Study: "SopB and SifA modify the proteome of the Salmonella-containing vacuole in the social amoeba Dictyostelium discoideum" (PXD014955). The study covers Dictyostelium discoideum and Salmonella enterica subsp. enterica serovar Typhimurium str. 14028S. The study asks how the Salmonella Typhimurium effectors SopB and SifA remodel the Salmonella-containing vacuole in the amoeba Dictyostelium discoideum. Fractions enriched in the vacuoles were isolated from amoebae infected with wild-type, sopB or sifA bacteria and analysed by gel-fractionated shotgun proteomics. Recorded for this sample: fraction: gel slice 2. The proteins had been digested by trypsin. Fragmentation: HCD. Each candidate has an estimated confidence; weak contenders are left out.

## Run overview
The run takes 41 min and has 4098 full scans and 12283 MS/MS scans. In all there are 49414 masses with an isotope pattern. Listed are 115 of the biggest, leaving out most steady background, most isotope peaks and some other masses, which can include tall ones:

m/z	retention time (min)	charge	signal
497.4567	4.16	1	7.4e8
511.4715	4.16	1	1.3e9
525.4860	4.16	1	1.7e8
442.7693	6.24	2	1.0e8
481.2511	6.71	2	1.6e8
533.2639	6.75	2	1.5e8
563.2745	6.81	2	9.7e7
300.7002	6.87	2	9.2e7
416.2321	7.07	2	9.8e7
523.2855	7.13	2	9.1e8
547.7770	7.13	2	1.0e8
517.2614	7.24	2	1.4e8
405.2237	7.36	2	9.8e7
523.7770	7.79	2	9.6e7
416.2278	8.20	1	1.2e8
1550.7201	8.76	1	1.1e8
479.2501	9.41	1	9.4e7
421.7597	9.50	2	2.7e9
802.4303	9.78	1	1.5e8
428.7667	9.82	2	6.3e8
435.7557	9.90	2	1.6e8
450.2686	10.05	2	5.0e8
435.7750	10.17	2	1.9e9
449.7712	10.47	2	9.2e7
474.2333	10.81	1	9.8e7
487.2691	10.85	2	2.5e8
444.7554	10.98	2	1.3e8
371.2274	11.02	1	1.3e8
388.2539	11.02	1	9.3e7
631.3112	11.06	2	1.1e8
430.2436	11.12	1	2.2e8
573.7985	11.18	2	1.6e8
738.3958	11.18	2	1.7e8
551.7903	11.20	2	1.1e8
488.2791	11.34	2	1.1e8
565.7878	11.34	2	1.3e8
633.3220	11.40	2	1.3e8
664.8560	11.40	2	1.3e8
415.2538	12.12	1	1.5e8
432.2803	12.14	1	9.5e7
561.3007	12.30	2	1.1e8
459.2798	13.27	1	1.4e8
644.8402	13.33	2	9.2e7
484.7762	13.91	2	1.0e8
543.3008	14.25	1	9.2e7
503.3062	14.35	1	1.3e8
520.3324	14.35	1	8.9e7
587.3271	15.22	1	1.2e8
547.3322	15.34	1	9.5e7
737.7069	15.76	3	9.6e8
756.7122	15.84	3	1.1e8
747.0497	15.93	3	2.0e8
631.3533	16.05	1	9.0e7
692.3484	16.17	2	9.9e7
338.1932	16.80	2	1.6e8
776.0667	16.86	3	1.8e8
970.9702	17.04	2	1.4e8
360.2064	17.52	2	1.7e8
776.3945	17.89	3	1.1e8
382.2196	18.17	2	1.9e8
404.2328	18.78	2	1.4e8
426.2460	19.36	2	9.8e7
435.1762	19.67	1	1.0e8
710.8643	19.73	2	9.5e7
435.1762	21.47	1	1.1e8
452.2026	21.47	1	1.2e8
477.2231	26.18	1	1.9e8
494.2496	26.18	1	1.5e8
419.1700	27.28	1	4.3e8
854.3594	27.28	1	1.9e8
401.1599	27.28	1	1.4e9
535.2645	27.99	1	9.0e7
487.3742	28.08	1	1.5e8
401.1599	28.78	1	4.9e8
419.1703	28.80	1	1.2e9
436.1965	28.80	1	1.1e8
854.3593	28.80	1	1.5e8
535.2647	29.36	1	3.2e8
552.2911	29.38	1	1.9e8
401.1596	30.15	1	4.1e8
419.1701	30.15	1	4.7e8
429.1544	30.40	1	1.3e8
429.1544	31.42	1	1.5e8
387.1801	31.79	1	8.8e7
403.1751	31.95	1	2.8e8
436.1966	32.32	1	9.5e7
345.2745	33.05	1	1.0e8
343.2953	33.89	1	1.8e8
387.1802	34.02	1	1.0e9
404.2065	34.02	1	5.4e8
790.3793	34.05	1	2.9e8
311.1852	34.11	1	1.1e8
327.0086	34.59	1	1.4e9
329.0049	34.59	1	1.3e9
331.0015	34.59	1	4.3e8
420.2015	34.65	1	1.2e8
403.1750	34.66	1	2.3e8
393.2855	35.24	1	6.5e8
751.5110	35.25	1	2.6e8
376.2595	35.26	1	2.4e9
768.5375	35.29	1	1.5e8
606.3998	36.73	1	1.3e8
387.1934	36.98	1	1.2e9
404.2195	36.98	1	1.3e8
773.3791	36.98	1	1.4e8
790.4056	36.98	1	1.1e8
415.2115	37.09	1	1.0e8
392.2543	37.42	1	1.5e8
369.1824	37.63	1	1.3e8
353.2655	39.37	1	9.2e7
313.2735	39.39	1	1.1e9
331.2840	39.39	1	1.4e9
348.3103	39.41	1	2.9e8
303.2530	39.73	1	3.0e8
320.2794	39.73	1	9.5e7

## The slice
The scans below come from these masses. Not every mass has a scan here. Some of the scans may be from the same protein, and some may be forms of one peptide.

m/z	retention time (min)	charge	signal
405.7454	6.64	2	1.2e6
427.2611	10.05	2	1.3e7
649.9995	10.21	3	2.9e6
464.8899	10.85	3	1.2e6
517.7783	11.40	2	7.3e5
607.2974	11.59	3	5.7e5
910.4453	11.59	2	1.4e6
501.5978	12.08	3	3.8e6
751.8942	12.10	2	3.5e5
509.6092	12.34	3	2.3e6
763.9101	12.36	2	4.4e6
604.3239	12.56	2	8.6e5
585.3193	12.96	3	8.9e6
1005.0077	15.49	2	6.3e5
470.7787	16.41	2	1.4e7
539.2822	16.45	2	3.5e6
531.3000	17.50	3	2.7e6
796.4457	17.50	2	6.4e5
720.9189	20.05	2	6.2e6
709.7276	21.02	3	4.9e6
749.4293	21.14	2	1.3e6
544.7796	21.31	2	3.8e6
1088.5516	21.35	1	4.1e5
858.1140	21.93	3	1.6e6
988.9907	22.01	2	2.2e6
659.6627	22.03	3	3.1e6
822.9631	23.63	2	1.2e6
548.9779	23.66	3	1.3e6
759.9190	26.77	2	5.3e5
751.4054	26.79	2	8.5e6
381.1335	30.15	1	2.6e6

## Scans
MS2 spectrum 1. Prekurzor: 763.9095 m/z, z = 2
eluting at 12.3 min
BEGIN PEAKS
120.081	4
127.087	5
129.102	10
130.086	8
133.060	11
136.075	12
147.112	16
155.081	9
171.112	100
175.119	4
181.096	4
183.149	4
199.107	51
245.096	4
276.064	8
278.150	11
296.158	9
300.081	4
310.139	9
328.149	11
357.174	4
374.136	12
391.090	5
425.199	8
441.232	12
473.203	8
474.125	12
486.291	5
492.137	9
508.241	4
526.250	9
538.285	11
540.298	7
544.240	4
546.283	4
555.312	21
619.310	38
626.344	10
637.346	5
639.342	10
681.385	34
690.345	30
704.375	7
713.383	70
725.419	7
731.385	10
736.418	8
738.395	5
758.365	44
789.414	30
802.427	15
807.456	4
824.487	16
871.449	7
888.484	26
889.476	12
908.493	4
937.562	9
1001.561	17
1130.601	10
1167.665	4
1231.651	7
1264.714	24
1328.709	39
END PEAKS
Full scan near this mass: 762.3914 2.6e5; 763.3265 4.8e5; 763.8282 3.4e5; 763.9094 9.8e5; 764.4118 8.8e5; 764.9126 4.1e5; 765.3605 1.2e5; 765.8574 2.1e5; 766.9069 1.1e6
Hits:
1. TPPTEIVVAPM[Oxidation]EVK, confident, 99%
Annotation: 147.112 [y1] | 619.310 [y5] | 690.345 [y6] | 789.414 [y7] | 888.484 [y8] | 1001.561 [y9] | 1130.601 [y10] | 1231.651 [y11] | 1328.709 [y12] | 713.383 [y13^2] | 199.107 [b2] | 296.158 [b3] | 526.250 [b5] | 639.342 [b6] | 738.395 [b7] | 908.493 [b9] | 129.102 [y1-H2O] | 130.086 [y1-NH3] | 555.312 [y5-CH4SO] | 626.344 [y6-CH4SO] | 725.419 [y7-CH4SO] | 824.487 [y8-CH4SO] | 871.449 [y8-NH3] | 937.562 [y9-CH4SO] | 1264.714 [y12-CH4SO] | 681.385 [y13-CH4SO^2] | 704.375 [y13-H2O^2] | 181.096 [b2-H2O] | 278.150 [b3-H2O] | 508.241 [b5-H2O] | 171.112 [a2] | 245.096 [int(PM[Oxidation])] | 310.139 [int(PTE-H2O)] | 328.149 [int(PTE)] | 374.136 [int(PM[Oxidation]E)] | 425.199 [int(PPTE)] | 441.232 [int(PTEI)] | 473.203 [int(PM[Oxidation]EV)] | 538.285 [int(PPTEI)] | 540.298 [int(PTEIV)]

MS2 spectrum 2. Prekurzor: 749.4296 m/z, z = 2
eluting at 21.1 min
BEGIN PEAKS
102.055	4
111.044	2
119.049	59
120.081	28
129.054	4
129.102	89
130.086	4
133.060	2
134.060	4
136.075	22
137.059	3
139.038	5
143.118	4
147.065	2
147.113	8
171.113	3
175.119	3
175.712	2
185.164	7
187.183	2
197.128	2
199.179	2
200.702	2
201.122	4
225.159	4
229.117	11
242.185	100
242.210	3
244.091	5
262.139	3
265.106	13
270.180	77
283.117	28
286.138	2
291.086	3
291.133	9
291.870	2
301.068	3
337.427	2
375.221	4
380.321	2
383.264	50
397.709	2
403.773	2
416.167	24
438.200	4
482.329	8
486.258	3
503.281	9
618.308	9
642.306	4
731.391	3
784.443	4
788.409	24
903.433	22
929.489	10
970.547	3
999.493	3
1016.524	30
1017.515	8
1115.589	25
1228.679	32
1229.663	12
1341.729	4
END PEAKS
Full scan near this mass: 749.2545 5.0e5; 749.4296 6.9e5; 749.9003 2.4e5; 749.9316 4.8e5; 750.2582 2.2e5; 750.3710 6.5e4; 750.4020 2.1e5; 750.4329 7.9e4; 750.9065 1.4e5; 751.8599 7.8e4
Hits:
1. [Carbamidomethyl]-VLLVIDGLDQLDK, likely, 70%
Annotation: 147.113 [y1] | 262.139 [y2] | 375.221 [y3] | 503.281 [y4] | 618.308 [y5] | 731.391 [y6] | 788.409 [y7] | 903.433 [y8] | 1016.524 [y9] | 1115.589 [y10] | 1228.679 [y11] | 270.180 [b2] | 383.264 [b3] | 482.329 [b4] | 130.086 [y1-NH3] | 486.258 [y4-NH3] | 999.493 [y9-NH3] | 129.102 [a1] | 242.185 [a2] | 143.118 [int(GL-CO)] | 171.113 [int(GL)] | 201.122 [int(ID-CO)] | 229.117 [int(ID)] | 244.091 [int(DQ)] | 286.138 [int(IDG)]

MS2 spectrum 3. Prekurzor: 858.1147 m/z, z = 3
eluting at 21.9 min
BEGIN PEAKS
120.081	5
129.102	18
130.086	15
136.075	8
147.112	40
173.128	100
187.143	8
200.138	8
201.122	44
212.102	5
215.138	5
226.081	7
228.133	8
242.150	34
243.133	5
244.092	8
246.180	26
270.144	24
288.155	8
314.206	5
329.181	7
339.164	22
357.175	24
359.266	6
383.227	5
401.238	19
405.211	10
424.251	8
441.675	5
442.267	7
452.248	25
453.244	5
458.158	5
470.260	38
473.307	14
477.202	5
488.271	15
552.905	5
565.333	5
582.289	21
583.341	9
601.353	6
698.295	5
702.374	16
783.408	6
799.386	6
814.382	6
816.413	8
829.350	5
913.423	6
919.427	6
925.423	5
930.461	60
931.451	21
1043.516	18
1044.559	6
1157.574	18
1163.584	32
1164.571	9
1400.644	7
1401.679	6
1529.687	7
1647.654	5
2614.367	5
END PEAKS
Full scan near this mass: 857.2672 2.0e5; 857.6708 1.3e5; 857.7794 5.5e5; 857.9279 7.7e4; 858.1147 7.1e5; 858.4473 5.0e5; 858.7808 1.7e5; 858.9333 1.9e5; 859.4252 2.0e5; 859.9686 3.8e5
Hits:
1. SISSLLVQTLENENLNNNDNIVK at M+1, confident, 98%
Annotation: 147.112 [y1] | 246.180 [y2] | 359.266 [y3] | 473.307 [y4] | 702.374 [y6] | 816.413 [y7] | 930.461 [y8] | 1157.574 [y10] | 201.122 [b2] | 288.155 [b3] | 488.271 [b5] | 601.353 [b6] | 129.102 [y1-H2O] | 130.086 [y1-NH3] | 799.386 [y7-NH3] | 913.423 [y8-NH3] | 270.144 [b3-H2O] | 357.175 [b4-H2O] | 470.260 [b5-H2O] | 583.341 [b6-H2O] | 173.128 [a2] | 187.143 [int(TL-CO)] | 200.138 [int(VQ-CO)] | 215.138 [int(TL)] | 226.081 [int(EN-H2O)] | 228.133 [int(VQ)] | 243.133 [int(LE)] | 244.092 [int(EN)] | 314.206 [int(SLL)] | 329.181 [int(VQT)] | 401.238 [int(ISSL)] | 442.267 [int(LVQT)] | 458.158 [int(NNND)]

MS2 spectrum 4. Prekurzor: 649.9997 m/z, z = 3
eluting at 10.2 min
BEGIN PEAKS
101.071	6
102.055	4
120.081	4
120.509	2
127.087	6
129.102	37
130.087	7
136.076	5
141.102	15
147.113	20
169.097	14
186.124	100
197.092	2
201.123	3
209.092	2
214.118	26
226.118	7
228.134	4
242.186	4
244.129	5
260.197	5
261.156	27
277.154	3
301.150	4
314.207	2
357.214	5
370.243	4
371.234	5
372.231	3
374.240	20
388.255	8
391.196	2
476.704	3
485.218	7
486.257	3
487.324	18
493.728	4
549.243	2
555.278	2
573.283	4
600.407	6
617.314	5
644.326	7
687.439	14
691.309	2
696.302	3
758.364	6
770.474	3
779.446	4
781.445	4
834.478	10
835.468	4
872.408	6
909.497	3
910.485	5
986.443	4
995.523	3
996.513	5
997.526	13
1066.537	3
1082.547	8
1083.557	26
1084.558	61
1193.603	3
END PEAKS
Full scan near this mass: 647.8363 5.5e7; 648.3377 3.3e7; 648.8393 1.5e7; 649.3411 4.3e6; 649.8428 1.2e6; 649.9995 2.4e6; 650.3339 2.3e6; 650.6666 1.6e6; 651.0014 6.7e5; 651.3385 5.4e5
Hits:
1. KLDESANNNQM[Oxidation]SLLLNK, confident, 99%
Annotation: 147.113 [y1] | 261.156 [y2] | 374.240 [y3] | 487.324 [y4] | 600.407 [y5] | 687.439 [y6] | 834.478 [y7] | 242.186 [b2] | 357.214 [b3] | 486.257 [b4] | 573.283 [b5] | 644.326 [b6] | 758.364 [b7] | 872.408 [b8] | 986.443 [b9] | 493.728 [b9^2] | 129.102 [y1-H2O] | 130.087 [y1-NH3] | 244.129 [y2-NH3] | 770.474 [y7-CH4SO] | 555.278 [b5-H2O] | 485.218 [b9-NH3^2] | 549.243 [b10-NH3^2] | 314.207 [int(SLL)] | 101.071 [Imm-Q] | 102.055 [Imm-E]

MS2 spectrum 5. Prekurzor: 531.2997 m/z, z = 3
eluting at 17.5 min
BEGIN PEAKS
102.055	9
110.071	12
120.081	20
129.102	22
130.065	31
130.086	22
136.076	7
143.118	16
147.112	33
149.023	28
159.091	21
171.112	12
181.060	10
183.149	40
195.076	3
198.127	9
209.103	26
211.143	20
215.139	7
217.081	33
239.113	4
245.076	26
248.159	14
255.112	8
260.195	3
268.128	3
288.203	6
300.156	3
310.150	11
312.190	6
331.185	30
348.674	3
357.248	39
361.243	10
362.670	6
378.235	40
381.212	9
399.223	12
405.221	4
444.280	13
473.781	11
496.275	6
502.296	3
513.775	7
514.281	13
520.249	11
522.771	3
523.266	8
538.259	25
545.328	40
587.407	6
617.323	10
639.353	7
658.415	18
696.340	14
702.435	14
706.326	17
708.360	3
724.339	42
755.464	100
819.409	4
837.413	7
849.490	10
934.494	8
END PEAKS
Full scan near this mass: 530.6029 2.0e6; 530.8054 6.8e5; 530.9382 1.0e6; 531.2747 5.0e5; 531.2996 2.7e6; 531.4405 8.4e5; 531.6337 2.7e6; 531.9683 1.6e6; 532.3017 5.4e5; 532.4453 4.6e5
Hits:
1. AHTLDWLPITSPIK, confident, 99%
Annotation: 147.112 [y1] | 260.195 [y2] | 357.248 [y3] | 444.280 [y4] | 545.328 [y5] | 658.415 [y6] | 755.464 [y7] | 378.235 [y7^2] | 209.103 [b2] | 310.150 [b3] | 538.259 [b5] | 724.339 [b6] | 362.670 [b6^2] | 129.102 [y1-H2O] | 130.086 [y1-NH3] | 405.221 [b4-H2O] | 520.249 [b5-H2O] | 706.326 [b6-H2O] | 819.409 [b7-H2O] | 696.340 [a6] | 183.149 [int(LP-CO)] | 211.143 [int(LP)] | 215.139 [int(TL)] | 239.113 [int(HT)] | 312.190 [int(PIT)] | 399.223 [int(PITS)] | 496.275 [int(PITSP)] | 110.071 [Imm-H] | 159.091 [Imm-W]

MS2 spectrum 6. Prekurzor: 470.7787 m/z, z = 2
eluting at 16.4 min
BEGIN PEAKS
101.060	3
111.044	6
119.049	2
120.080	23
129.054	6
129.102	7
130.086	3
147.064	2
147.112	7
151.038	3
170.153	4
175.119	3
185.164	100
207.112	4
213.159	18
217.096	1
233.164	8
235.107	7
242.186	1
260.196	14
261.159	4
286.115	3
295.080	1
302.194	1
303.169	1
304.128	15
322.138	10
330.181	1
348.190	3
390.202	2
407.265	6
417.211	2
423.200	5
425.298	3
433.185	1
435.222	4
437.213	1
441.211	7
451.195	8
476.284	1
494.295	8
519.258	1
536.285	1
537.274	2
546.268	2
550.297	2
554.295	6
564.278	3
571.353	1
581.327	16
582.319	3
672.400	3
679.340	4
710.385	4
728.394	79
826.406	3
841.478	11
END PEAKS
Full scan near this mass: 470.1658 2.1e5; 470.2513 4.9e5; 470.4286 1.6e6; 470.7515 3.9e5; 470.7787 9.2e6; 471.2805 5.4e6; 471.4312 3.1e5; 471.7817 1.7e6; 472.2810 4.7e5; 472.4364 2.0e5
Hits:
1. VIFSSFLK, confident, 99%
Annotation: 147.112 [y1] | 260.196 [y2] | 407.265 [y3] | 494.295 [y4] | 581.327 [y5] | 728.394 [y6] | 841.478 [y7] | 213.159 [b2] | 129.102 [y1-H2O] | 130.086 [y1-NH3] | 242.186 [y2-H2O] | 476.284 [y4-H2O] | 710.385 [y6-H2O] | 185.164 [a2] | 207.112 [int(FS-CO)] | 217.096 [int(FS-H2O)] | 233.164 [int(IF-CO)] | 235.107 [int(FS)] | 261.159 [int(IF)] | 304.128 [int(FSS-H2O)] | 322.138 [int(FSS)] | 330.181 [int(IFS-H2O)] | 348.190 [int(IFS)] | 435.222 [int(IFSS)] | 120.080 [Imm-F]

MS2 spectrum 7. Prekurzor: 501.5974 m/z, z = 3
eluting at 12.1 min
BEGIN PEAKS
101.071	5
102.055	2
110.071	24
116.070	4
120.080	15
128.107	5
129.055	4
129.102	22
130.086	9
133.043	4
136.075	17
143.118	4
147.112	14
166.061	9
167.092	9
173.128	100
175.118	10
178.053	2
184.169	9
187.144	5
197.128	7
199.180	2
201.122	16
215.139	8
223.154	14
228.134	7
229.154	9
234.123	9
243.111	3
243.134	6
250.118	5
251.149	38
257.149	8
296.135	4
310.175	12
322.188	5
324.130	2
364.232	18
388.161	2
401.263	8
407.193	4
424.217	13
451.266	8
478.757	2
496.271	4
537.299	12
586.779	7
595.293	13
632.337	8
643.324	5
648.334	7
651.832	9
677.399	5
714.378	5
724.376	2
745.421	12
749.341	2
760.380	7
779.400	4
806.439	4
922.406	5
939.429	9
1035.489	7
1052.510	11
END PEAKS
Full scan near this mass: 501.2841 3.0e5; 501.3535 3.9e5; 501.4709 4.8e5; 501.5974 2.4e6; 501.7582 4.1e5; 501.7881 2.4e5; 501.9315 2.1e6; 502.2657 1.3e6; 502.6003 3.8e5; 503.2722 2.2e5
Hits:
1. SLLHIC[Carbamidomethyl]NQLNYK, confident, 99%
Annotation: 147.112 [y1] | 310.175 [y2] | 424.217 [y3] | 537.299 [y4] | 779.400 [y6] | 939.429 [y7] | 1052.510 [y8] | 595.293 [y9^2] | 651.832 [y10^2] | 201.122 [b2] | 451.266 [b4] | 724.376 [b6] | 129.102 [y1-H2O] | 130.086 [y1-NH3] | 407.193 [y3-NH3] | 648.334 [y5-NH3] | 922.406 [y7-NH3] | 1035.489 [y8-NH3] | 586.779 [y9-NH3^2] | 643.324 [y10-NH3^2] | 173.128 [a2] | 223.154 [int(LH-CO)] | 228.134 [int(LN)] | 251.149 [int(LH)] | 364.232 [int(LLH)] | 388.161 [int(IC[Carbamidomethyl]N)] | 101.071 [Imm-Q] | 110.071 [Imm-H] | 133.043 [Imm-C(cam)] | 136.075 [Imm-Y]

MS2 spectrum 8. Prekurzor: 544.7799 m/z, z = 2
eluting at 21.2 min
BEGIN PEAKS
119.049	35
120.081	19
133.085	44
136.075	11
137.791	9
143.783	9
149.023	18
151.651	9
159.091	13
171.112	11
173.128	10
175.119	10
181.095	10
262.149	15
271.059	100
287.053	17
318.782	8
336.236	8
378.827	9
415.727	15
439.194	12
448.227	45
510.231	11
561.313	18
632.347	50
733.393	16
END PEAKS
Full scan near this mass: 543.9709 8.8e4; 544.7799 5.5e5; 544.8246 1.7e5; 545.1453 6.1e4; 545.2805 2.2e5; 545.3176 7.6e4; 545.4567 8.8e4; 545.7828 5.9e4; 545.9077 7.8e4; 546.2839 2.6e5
Hits:
1. [Gln->pyro-Glu]-QFPTALWSR, confident, 99%
Annotation: 175.119 [y1] | 262.149 [y2] | 448.227 [y3] | 561.313 [y4] | 632.347 [y5] | 733.393 [y6] | 415.727 [y7^2] | 439.194 [b4-H2O] | 510.231 [b5-H2O] | 120.081 [Imm-F] | 159.091 [Imm-W]

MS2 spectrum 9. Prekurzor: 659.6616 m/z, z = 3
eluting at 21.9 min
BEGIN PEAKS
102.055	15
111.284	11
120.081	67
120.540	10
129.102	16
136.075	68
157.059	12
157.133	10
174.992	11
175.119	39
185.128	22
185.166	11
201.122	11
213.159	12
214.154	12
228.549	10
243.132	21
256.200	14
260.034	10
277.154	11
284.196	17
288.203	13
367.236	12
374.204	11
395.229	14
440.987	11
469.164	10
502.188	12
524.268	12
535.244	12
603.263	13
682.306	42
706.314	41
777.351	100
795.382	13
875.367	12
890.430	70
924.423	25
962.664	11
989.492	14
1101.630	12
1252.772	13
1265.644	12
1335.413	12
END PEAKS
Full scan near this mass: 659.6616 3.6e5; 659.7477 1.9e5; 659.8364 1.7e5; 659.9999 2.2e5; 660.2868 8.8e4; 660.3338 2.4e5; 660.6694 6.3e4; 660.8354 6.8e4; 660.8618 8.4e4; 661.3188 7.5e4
Hits:
1. SDANNPLYLVLAC[Carbamidomethyl]EELR, confident, 99%
Annotation: 175.119 [y1] | 288.203 [y2] | 706.314 [y5] | 777.351 [y6] | 890.430 [y7] | 989.492 [y8] | 1265.644 [y10] | 502.188 [b5] | 875.367 [b8] | 157.133 [int(LA-CO)] | 185.128 [int(LA)] | 185.166 [int(LV-CO)] | 213.159 [int(LV)] | 243.132 [int(EL)] | 277.154 [int(LY)] | 284.196 [int(VLA)] | 374.204 [int(PLY)] | 102.055 [Imm-E] | 136.075 [Imm-Y]

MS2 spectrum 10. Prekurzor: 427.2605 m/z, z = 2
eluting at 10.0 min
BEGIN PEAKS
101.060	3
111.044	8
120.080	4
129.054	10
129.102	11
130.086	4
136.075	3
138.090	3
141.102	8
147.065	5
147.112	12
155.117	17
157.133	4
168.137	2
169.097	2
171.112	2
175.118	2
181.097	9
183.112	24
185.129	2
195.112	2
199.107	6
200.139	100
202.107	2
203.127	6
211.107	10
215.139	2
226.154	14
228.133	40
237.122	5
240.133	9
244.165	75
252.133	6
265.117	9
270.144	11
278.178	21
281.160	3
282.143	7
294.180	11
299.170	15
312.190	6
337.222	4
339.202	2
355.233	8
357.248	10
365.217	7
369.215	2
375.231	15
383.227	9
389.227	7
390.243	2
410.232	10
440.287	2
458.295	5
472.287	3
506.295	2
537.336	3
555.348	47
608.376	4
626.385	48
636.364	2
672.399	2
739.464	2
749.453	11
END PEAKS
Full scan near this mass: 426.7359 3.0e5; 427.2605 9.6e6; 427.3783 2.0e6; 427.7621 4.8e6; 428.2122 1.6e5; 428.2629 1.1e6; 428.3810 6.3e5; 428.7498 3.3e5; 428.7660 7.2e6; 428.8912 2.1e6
Hits:
1. NLAPTLPK, confident, 99%
Annotation: 147.112 [y1] | 244.165 [y2] | 357.248 [y3] | 458.295 [y4] | 555.348 [y5] | 278.178 [y5^2] | 626.385 [y6] | 739.464 [y7] | 228.133 [b2] | 299.170 [b3] | 129.102 [y1-H2O] | 130.086 [y1-NH3] | 226.154 [y2-H2O] | 440.287 [y4-H2O] | 537.336 [y5-H2O] | 608.376 [y6-H2O] | 211.107 [b2-NH3] | 281.160 [b3-H2O] | 282.143 [b3-NH3] | 200.139 [a2] | 141.102 [int(AP-CO)] | 157.133 [int(LA-CO)] | 169.097 [int(AP)] | 171.112 [int(PT-CO)] | 181.097 [int(PT-H2O)] | 185.129 [int(LA)] | 199.107 [int(PT)] | 215.139 [int(TL)] | 252.133 [int(APT-H2O)] | 270.144 [int(APT)] | 294.180 [int(PTL-H2O)] | 312.190 [int(PTL)] | 383.227 [int(LAPT)]

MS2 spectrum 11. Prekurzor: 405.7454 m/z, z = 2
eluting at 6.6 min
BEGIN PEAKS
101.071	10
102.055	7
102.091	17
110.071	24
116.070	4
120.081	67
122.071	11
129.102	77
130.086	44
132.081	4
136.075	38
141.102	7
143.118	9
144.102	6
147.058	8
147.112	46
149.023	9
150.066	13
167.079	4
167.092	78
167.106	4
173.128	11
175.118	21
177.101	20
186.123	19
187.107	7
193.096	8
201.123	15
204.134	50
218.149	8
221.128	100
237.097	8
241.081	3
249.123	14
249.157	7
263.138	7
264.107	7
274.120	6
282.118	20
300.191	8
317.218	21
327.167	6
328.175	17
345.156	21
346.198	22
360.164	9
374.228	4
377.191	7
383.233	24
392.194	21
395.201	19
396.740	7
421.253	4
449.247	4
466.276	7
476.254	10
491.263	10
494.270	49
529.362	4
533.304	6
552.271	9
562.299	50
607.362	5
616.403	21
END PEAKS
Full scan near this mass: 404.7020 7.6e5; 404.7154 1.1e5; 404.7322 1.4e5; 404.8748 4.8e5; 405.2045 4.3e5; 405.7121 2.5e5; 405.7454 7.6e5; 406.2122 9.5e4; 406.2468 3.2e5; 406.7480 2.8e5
Hits:
1. [Carbamidomethyl]-HSLVLGK, possible, 50%
2. H[Carbamidomethyl]SLVLGK, possible, 40%
Positional isomers that this scan does not fully resolve.
Annotation (first sequence): 147.112 [y1] | 204.134 [y2] | 317.218 [y3] | 529.362 [y5] | 616.403 [y6] | 282.118 [b2] | 395.201 [b3] | 494.270 [b4] | 607.362 [b5] | 129.102 [y1-H2O] | 130.086 [y1-NH3] | 186.123 [y2-H2O] | 187.107 [y2-NH3] | 300.191 [y3-NH3] | 264.107 [b2-H2O] | 377.191 [b3-H2O] | 476.254 [b4-H2O] | 167.092 [a1] | 466.276 [a4] | 396.740 [precursor-H2O^2] | 110.071 [Imm-H]

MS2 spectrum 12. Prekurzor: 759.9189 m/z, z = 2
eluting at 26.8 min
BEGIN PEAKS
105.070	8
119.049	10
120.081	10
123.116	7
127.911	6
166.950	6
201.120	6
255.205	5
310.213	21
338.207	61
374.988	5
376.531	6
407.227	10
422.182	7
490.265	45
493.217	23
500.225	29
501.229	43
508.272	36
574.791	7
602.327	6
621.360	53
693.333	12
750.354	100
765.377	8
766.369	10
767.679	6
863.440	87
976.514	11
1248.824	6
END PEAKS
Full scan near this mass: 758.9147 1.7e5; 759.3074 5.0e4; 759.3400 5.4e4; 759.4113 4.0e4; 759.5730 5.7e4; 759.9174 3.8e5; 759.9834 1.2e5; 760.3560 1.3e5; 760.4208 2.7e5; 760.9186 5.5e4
Hits:
1. QLISTILGSIAC[Carbamidomethyl]SR, probable, 90%
Annotation: 422.182 [y3] | 493.217 [y4] | 693.333 [y6] | 750.354 [y7] | 863.440 [y8] | 976.514 [y9] | 338.207 [b3-NH3]

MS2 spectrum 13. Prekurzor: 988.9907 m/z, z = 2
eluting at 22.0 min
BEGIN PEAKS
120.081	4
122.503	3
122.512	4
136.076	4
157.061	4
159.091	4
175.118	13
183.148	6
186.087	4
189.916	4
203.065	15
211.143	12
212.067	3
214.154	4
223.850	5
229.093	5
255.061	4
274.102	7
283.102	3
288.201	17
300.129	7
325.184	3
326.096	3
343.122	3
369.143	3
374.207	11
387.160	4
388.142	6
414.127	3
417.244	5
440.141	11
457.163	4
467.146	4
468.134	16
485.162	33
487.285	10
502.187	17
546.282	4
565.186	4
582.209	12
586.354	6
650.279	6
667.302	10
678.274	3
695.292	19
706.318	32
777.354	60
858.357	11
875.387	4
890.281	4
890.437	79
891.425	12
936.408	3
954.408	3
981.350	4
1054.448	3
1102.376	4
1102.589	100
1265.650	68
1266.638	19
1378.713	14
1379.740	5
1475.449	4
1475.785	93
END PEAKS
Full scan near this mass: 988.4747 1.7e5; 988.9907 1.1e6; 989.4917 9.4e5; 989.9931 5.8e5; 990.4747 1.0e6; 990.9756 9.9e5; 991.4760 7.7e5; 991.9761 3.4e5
Same neutral mass as scan 9, at another charge and at about the same time. The peaks in common include scan 9's b5, b8, y1, y2, y5, y6, y7 and y10.
Hits:
1. SDANNPLYLVLAC[Carbamidomethyl]EELR, confident, 99%
Annotation: 175.118 [y1] | 288.201 [y2] | 417.244 [y3] | 546.282 [y4] | 706.318 [y5] | 777.354 [y6] | 890.437 [y7] | 1102.589 [y9] | 1265.650 [y10] | 1475.785 [y12] | 203.065 [b2] | 274.102 [b3] | 388.142 [b4] | 502.187 [b5] | 875.387 [b8] | 485.162 [b5-NH3] | 582.209 [b6-NH3] | 695.292 [b7-NH3] | 858.357 [b8-NH3] | 183.148 [int(PL-CO)] | 186.087 [int(AN)] | 211.143 [int(PL)] | 229.093 [int(NN)] | 300.129 [int(ANN)] | 325.184 [int(NPL)] | 374.207 [int(PLY)] | 586.354 [int(PLYLV)] | 136.076 [Imm-Y]

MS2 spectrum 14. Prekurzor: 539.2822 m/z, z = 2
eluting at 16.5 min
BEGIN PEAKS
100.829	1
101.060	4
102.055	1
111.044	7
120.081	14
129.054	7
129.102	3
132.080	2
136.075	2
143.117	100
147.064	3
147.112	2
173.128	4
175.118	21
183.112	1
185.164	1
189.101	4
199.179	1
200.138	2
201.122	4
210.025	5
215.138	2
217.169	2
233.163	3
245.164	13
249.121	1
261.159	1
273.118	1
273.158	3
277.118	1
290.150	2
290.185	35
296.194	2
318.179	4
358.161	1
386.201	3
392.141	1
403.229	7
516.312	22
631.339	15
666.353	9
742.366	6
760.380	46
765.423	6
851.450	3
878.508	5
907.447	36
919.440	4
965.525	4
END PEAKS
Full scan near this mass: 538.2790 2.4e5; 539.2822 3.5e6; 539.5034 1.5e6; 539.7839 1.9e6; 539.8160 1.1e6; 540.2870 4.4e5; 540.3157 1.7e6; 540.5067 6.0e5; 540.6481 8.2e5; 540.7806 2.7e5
Hits:
1. [Carbamidomethyl]-LFEDILDR, probable, 85%
Annotation: 175.118 [y1] | 403.229 [y3] | 516.312 [y4] | 631.339 [y5] | 760.380 [y6] | 907.447 [y7] | 318.179 [b2] | 273.118 [y2-NH3] | 386.201 [y3-NH3] | 742.366 [y6-H2O] | 143.117 [a1] | 290.185 [a2] | 249.121 [int(FE-CO)] | 277.118 [int(FE)] | 358.161 [int(EDI)] | 392.141 [int(FED)] | 102.055 [Imm-E] | 120.081 [Imm-F]

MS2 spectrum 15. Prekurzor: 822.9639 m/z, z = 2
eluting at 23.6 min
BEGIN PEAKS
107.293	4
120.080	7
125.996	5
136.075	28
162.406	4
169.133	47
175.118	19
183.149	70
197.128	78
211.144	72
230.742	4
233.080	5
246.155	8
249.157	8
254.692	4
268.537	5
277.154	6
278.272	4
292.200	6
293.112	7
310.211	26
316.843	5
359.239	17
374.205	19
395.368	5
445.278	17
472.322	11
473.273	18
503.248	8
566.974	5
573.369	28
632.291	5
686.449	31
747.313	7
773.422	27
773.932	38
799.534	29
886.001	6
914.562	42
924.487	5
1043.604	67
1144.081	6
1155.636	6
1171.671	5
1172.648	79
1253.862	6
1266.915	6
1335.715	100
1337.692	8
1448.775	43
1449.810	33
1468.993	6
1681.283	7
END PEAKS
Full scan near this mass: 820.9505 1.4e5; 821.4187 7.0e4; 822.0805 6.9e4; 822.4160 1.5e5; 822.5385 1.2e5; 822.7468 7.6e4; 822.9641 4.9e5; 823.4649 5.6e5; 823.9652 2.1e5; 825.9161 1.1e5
Hits:
1. VPLYEEDLLTILAR, confident, 99%
Annotation: 175.118 [y1] | 246.155 [y2] | 359.239 [y3] | 472.322 [y4] | 573.369 [y5] | 686.449 [y6] | 799.534 [y7] | 914.562 [y8] | 1043.604 [y9] | 1172.648 [y10] | 1335.715 [y11] | 773.422 [y13^2] | 197.128 [b2] | 310.211 [b3] | 473.273 [b4] | 292.200 [b3-H2O] | 169.133 [a2] | 445.278 [a4] | 183.149 [int(PL-CO)] | 211.144 [int(PL)] | 249.157 [int(LY-CO)] | 277.154 [int(LY)] | 293.112 [int(YE)] | 374.205 [int(PLY)] | 503.248 [int(PLYE)] | 632.291 [int(PLYEE)] | 747.313 [int(PLYEED)] | 136.075 [Imm-Y]

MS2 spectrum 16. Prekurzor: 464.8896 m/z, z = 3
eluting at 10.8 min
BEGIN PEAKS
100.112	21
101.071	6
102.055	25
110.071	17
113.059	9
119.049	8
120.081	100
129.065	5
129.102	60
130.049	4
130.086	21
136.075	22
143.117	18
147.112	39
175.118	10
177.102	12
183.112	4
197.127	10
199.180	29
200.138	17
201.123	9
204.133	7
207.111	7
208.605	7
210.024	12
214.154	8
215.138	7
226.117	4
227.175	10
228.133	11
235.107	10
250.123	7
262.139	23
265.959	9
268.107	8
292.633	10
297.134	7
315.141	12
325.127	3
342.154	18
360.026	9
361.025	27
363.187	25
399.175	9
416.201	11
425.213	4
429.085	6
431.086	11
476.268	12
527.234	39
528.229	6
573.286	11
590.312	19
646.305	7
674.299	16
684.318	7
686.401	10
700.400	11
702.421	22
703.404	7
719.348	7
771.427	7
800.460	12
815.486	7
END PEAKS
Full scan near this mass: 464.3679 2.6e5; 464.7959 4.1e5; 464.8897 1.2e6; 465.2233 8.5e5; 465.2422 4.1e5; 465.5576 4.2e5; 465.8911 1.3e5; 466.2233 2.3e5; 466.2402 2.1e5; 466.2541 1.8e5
Hits:
1. [Carbamidomethyl]-FHGQFENLTDK, possible, 60%
2. FH[Carbamidomethyl]GQFENLTDK, unlikely, 15%
Positional isomers that this scan does not fully resolve.
Annotation (first sequence): 147.112 [y1] | 262.139 [y2] | 363.187 [y3] | 476.268 [y4] | 590.312 [y5] | 719.348 [y6] | 342.154 [b2] | 399.175 [b3] | 527.234 [b4] | 674.299 [b5] | 129.102 [y1-H2O] | 130.086 [y1-NH3] | 573.286 [y5-NH3] | 177.102 [a1] | 646.305 [a5] | 101.071 [Imm-Q] | 102.055 [Imm-E] | 110.071 [Imm-H] | 120.081 [Imm-F]

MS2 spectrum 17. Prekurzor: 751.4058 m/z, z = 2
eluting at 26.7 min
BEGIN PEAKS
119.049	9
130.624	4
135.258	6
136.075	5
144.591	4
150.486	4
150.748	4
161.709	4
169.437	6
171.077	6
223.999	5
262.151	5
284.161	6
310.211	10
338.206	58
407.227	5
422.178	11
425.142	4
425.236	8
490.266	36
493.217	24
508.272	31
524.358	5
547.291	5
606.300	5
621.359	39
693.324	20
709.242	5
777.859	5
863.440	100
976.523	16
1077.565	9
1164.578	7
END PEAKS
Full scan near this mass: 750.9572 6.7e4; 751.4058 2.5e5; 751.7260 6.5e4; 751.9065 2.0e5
Compared with scan 12, this peptide measures about 17.03 Da lighter. Recurring here: scan 12's y3, y4, y6, y8 and y9.
Hits:
1. [Gln->pyro-Glu]-QLISTILGSIAC[Carbamidomethyl]SR, confident, 99%
Annotation: 262.151 [y2] | 422.178 [y3] | 493.217 [y4] | 606.300 [y5] | 693.324 [y6] | 863.440 [y8] | 976.523 [y9] | 1077.565 [y10] | 338.206 [b3] | 425.236 [b4] | 407.227 [b4-H2O] | 508.272 [b5-H2O] | 621.359 [b6-H2O] | 310.211 [a3]

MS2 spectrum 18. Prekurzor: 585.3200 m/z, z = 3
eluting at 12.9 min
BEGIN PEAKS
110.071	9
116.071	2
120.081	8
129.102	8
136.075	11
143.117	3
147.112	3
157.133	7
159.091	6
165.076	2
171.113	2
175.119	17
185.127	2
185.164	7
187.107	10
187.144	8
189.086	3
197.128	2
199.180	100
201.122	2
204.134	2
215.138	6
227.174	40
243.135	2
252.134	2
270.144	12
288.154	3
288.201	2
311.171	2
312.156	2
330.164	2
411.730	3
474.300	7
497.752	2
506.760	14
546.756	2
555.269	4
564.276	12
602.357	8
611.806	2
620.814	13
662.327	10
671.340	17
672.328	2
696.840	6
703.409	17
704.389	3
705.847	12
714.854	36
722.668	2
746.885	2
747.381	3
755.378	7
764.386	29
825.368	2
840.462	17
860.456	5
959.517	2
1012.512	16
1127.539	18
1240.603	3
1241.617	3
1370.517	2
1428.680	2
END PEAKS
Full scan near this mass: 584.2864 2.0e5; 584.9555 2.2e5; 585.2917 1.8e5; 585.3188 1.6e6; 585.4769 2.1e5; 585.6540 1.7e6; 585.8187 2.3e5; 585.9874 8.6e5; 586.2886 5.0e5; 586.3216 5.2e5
Hits:
1. LIVSTLDGDHTQSVLR, confident, 99%
Annotation: 175.119 [y1] | 288.201 [y2] | 474.300 [y4] | 602.357 [y5] | 703.409 [y6] | 840.462 [y7] | 1012.512 [y9] | 506.760 [y9^2] | 1127.539 [y10] | 564.276 [y10^2] | 620.814 [y11^2] | 671.340 [y12^2] | 1428.680 [y13] | 714.854 [y13^2] | 764.386 [y14^2] | 227.174 [b2] | 411.730 [y7-H2O^2] | 497.752 [y9-H2O^2] | 555.269 [y10-H2O^2] | 611.806 [y11-H2O^2] | 662.327 [y12-H2O^2] | 705.847 [y13-H2O^2] | 755.378 [y14-H2O^2] | 199.180 [a2] | 187.107 [int(VS)] | 187.144 [int(TL-CO)] | 189.086 [int(ST)] | 197.128 [int(TL-H2O)] | 215.138 [int(TL)] | 270.144 [int(VST-H2O)] | 288.154 [int(VST)] | 312.156 [int(TLD-H2O)] | 330.164 [int(TLD)] | 110.071 [Imm-H]

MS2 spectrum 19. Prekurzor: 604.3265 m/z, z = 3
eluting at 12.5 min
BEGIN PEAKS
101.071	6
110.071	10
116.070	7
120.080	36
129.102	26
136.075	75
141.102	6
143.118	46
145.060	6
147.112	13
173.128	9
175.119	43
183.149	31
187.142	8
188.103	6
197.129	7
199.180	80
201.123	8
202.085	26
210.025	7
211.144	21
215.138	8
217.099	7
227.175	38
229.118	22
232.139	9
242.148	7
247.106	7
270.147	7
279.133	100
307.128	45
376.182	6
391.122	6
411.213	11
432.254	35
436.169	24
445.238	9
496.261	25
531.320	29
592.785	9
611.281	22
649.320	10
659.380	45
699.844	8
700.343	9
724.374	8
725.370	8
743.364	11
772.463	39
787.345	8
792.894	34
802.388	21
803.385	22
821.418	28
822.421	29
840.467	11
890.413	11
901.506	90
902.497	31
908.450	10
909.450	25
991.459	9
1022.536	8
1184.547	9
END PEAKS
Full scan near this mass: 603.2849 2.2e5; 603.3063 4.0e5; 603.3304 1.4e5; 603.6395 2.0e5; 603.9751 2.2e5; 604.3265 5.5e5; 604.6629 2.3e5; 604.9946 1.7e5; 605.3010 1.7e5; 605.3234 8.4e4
Hits: unassigned

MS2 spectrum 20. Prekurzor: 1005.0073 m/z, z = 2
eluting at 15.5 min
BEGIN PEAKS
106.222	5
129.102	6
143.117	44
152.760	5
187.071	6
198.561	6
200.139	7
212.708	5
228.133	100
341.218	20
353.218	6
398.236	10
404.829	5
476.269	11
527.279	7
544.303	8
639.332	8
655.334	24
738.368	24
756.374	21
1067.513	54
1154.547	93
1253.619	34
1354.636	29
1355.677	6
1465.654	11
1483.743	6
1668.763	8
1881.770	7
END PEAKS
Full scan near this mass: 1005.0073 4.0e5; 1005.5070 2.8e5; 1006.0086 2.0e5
Hits:
1. [Carbamidomethyl]-LGLGEQTVSPTTEYSELK, likely, 75%
Annotation: 476.269 [y4] | 639.332 [y5] | 1067.513 [y9] | 1154.547 [y10] | 1253.619 [y11] | 1668.763 [y15] | 228.133 [b2] | 341.218 [b3] | 398.236 [b4] | 527.279 [b5] | 655.334 [b6] | 756.374 [b7] | 129.102 [y1-H2O] | 738.368 [b7-H2O] | 143.117 [a1] | 200.139 [a2] | 187.071 [int(GE)]

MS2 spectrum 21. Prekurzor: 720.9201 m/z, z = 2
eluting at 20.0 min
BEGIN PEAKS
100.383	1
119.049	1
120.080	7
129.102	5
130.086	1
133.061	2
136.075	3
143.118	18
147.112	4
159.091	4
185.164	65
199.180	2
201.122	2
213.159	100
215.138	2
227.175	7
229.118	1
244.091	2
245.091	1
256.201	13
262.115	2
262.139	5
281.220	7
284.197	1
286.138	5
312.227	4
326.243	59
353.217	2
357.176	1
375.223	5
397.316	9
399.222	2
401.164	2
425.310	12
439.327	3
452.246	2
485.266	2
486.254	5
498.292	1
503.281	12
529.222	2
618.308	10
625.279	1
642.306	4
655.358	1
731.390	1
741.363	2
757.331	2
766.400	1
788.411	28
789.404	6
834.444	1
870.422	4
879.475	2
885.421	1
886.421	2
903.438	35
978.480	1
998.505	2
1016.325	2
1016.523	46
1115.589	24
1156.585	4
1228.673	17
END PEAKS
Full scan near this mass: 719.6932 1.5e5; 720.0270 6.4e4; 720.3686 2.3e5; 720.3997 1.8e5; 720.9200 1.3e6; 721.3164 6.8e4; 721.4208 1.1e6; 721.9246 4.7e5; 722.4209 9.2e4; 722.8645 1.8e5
Hits:
1. VLLVIDGLDQLDK, confident, 99%
Annotation: 147.112 [y1] | 262.139 [y2] | 375.223 [y3] | 503.281 [y4] | 618.308 [y5] | 731.390 [y6] | 788.411 [y7] | 903.438 [y8] | 1016.523 [y9] | 1115.589 [y10] | 1228.673 [y11] | 213.159 [b2] | 326.243 [b3] | 425.310 [b4] | 129.102 [y1-H2O] | 130.086 [y1-NH3] | 485.266 [y4-H2O] | 486.254 [y4-NH3] | 885.421 [y8-H2O] | 998.505 [y9-H2O] | 185.164 [a2] | 397.316 [a4] | 199.180 [int(LL-CO)] | 201.122 [int(ID-CO)] | 227.175 [int(LL)] | 229.118 [int(ID)] | 244.091 [int(DQ)] | 286.138 [int(IDG)] | 357.176 [int(LDQ)] | 399.222 [int(IDGL)] | 401.164 [int(DGLD)] | 439.327 [int(LLVI)]

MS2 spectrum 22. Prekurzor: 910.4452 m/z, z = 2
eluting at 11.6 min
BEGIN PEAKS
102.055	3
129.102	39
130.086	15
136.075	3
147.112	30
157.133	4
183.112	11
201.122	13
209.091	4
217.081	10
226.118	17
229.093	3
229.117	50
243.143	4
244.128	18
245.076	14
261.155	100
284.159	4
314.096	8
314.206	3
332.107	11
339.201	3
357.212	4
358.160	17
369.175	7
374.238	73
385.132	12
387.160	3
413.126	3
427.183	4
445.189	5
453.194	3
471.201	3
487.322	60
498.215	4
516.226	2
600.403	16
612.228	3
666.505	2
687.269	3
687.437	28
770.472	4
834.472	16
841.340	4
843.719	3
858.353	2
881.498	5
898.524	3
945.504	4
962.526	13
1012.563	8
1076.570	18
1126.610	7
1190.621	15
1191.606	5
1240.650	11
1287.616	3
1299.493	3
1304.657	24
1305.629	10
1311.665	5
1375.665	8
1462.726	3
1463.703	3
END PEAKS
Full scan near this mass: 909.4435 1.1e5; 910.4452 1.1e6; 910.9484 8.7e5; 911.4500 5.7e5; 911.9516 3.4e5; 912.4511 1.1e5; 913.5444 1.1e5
Against scan 4, the neutral mass is about 128.10 Da lighter. Shared peaks include scan 4's y1, y2, y3, y4, y5, y6 and y7. Shifted by that mass: that scan's b3 to 229.117 (b2 here), b4 to 358.160 (b3 here), b5 to 445.189 (b4 here), b6 to 516.226 (b5 here), b9 to 858.353 (b8 here).
Hits:
1. LDESANNNQM[Oxidation]SLLLNK, confident, 99%
Annotation: 147.112 [y1] | 261.155 [y2] | 374.238 [y3] | 487.322 [y4] | 600.403 [y5] | 687.437 [y6] | 834.472 [y7] | 962.526 [y8] | 1076.570 [y9] | 1190.621 [y10] | 1304.657 [y11] | 1462.726 [y13] | 229.117 [b2] | 358.160 [b3] | 445.189 [b4] | 516.226 [b5] | 858.353 [b8] | 129.102 [y1-H2O] | 130.086 [y1-NH3] | 243.143 [y2-H2O] | 244.128 [y2-NH3] | 357.212 [y3-NH3] | 770.472 [y7-CH4SO] | 945.504 [y8-NH3] | 1126.610 [y10-CH4SO] | 1240.650 [y11-CH4SO] | 427.183 [b4-H2O] | 498.215 [b5-H2O] | 201.122 [a2] | 217.081 [int(ES)] | 229.093 [int(NN)] | 245.076 [int(DE)] | 314.096 [int(DES-H2O)] | 314.206 [int(SLL)] | 332.107 [int(DES)] | 387.160 [int(SANN)] | 102.055 [Imm-E]

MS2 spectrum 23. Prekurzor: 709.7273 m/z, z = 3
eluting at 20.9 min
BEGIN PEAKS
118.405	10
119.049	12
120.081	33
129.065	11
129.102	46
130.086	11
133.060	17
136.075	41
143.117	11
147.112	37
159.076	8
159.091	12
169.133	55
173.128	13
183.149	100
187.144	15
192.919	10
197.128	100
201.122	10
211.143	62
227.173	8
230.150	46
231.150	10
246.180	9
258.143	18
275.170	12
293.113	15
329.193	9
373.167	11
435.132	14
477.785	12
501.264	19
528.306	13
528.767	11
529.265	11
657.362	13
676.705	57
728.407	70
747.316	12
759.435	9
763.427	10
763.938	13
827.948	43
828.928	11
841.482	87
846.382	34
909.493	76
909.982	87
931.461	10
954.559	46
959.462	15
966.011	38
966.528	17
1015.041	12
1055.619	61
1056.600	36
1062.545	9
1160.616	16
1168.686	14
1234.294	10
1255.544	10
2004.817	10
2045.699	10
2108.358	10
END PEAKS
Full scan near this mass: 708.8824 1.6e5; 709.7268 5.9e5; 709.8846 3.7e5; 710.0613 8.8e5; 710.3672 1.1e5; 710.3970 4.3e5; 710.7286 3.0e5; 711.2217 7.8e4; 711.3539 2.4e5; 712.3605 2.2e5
Compared with scan 15, the neutral mass is about 482.25 Da heavier. Shared peaks include scan 15's b2. Moved by the same mass: that scan's y1 to 657.362 (y5 here), y2 to 728.407 (y6 here), y3 to 841.482 (y7 here), y4 to 954.559 (y8 here), y5 to 1055.619 (y9 here).
Hits:
1. VPLYEEDLLTILARPEQK, confident, 99%
Annotation: 147.112 [y1] | 275.170 [y2] | 501.264 [y4] | 657.362 [y5] | 329.193 [y5^2] | 728.407 [y6] | 841.482 [y7] | 954.559 [y8] | 477.785 [y8^2] | 1055.619 [y9] | 528.306 [y9^2] | 1168.686 [y10] | 763.427 [y13^2] | 827.948 [y14^2] | 909.493 [y15^2] | 966.011 [y16^2] | 197.128 [b2] | 846.382 [b7] | 959.462 [b8] | 129.102 [y1-H2O] | 130.086 [y1-NH3] | 258.143 [y2-NH3] | 169.133 [a2] | 183.149 [int(PL-CO)] | 211.143 [int(PL)] | 227.173 [int(LL)] | 293.113 [int(YE)] | 747.316 [int(PLYEED)] | 136.075 [Imm-Y]

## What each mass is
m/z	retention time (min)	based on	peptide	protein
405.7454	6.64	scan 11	[Carbamidomethyl]-HSLVLGK (site uncertain)	WD40 repeat-containing protein (Q54CB5)
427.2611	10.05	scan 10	NLAPTLPK	WD40 repeat-containing protein (Q54CB5)
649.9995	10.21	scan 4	KLDESANNNQM[Oxidation]SLLLNK	WD40 repeat-containing protein (Q54CB5)
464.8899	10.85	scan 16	[Carbamidomethyl]-FHGQFENLTDK (uncertain)	WD40 repeat-containing protein (Q54CB5), if the peptide is right
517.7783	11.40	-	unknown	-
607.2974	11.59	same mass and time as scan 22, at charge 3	LDESANNNQM[Oxidation]SLLLNK	WD40 repeat-containing protein (Q54CB5)
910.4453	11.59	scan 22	LDESANNNQM[Oxidation]SLLLNK	WD40 repeat-containing protein (Q54CB5)
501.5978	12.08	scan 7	SLLHIC[Carbamidomethyl]NQLNYK	WD40 repeat-containing protein (Q54CB5)
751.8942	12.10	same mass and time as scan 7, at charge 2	SLLHIC[Carbamidomethyl]NQLNYK	WD40 repeat-containing protein (Q54CB5)
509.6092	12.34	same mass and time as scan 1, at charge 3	TPPTEIVVAPM[Oxidation]EVK	WD40 repeat-containing protein (Q54CB5)
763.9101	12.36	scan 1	TPPTEIVVAPM[Oxidation]EVK	WD40 repeat-containing protein (Q54CB5)
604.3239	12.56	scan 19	unknown	-
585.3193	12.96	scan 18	LIVSTLDGDHTQSVLR	WD40 repeat-containing protein (Q54CB5)
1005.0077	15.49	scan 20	[Carbamidomethyl]-LGLGEQTVSPTTEYSELK (uncertain)	WD40 repeat-containing protein (Q54CB5), if the peptide is right
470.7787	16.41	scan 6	VIFSSFLK	WD40 repeat-containing protein (Q54CB5)
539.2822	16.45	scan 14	[Carbamidomethyl]-LFEDILDR	WD40 repeat-containing protein (Q54CB5)
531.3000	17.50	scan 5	AHTLDWLPITSPIK	WD40 repeat-containing protein (Q54CB5)
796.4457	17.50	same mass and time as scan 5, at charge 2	AHTLDWLPITSPIK	WD40 repeat-containing protein (Q54CB5)
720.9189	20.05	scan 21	VLLVIDGLDQLDK	WD40 repeat-containing protein (Q54CB5)
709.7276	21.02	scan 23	VPLYEEDLLTILARPEQK	WD40 repeat-containing protein (Q54CB5)
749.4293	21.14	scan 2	[Carbamidomethyl]-VLLVIDGLDQLDK (uncertain)	WD40 repeat-containing protein (Q54CB5), if the peptide is right
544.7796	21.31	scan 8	[Gln->pyro-Glu]-QFPTALWSR	WD40 repeat-containing protein (Q54CB5)
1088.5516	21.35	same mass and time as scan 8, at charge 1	[Gln->pyro-Glu]-QFPTALWSR	WD40 repeat-containing protein (Q54CB5)
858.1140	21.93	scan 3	SISSLLVQTLENENLNNNDNIVK at M+1	WD40 repeat-containing protein (Q54CB5)
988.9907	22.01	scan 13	SDANNPLYLVLAC[Carbamidomethyl]EELR	WD40 repeat-containing protein (Q54CB5)
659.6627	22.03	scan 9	SDANNPLYLVLAC[Carbamidomethyl]EELR	WD40 repeat-containing protein (Q54CB5)
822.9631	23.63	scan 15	VPLYEEDLLTILAR	WD40 repeat-containing protein (Q54CB5)
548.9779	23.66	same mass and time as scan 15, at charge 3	VPLYEEDLLTILAR	WD40 repeat-containing protein (Q54CB5)
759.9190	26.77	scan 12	QLISTILGSIAC[Carbamidomethyl]SR	WD40 repeat-containing protein (Q54CB5)
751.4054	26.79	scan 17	[Gln->pyro-Glu]-QLISTILGSIAC[Carbamidomethyl]SR	WD40 repeat-containing protein (Q54CB5)
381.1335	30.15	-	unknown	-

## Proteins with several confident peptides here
- Scans 1, 3, 4, 5, 6, 7, 8, 9, 10, 11, 12, 13, 14, 15, 17, 18, 21, 22 and 23: 17 peptides of WD40 repeat-containing protein (DDB_G0293070, Q54CB5). These scans cover residues 1052-1063, 1082-1089, 1102-1114, 1118-1147, 1151-1164, 1167-1173, 1180-1213, 1227-1242, 1250-1281, 1284-1292 and 1296-1318 of its 2430 residues. Scans 2, 16 and 20 may belong here too.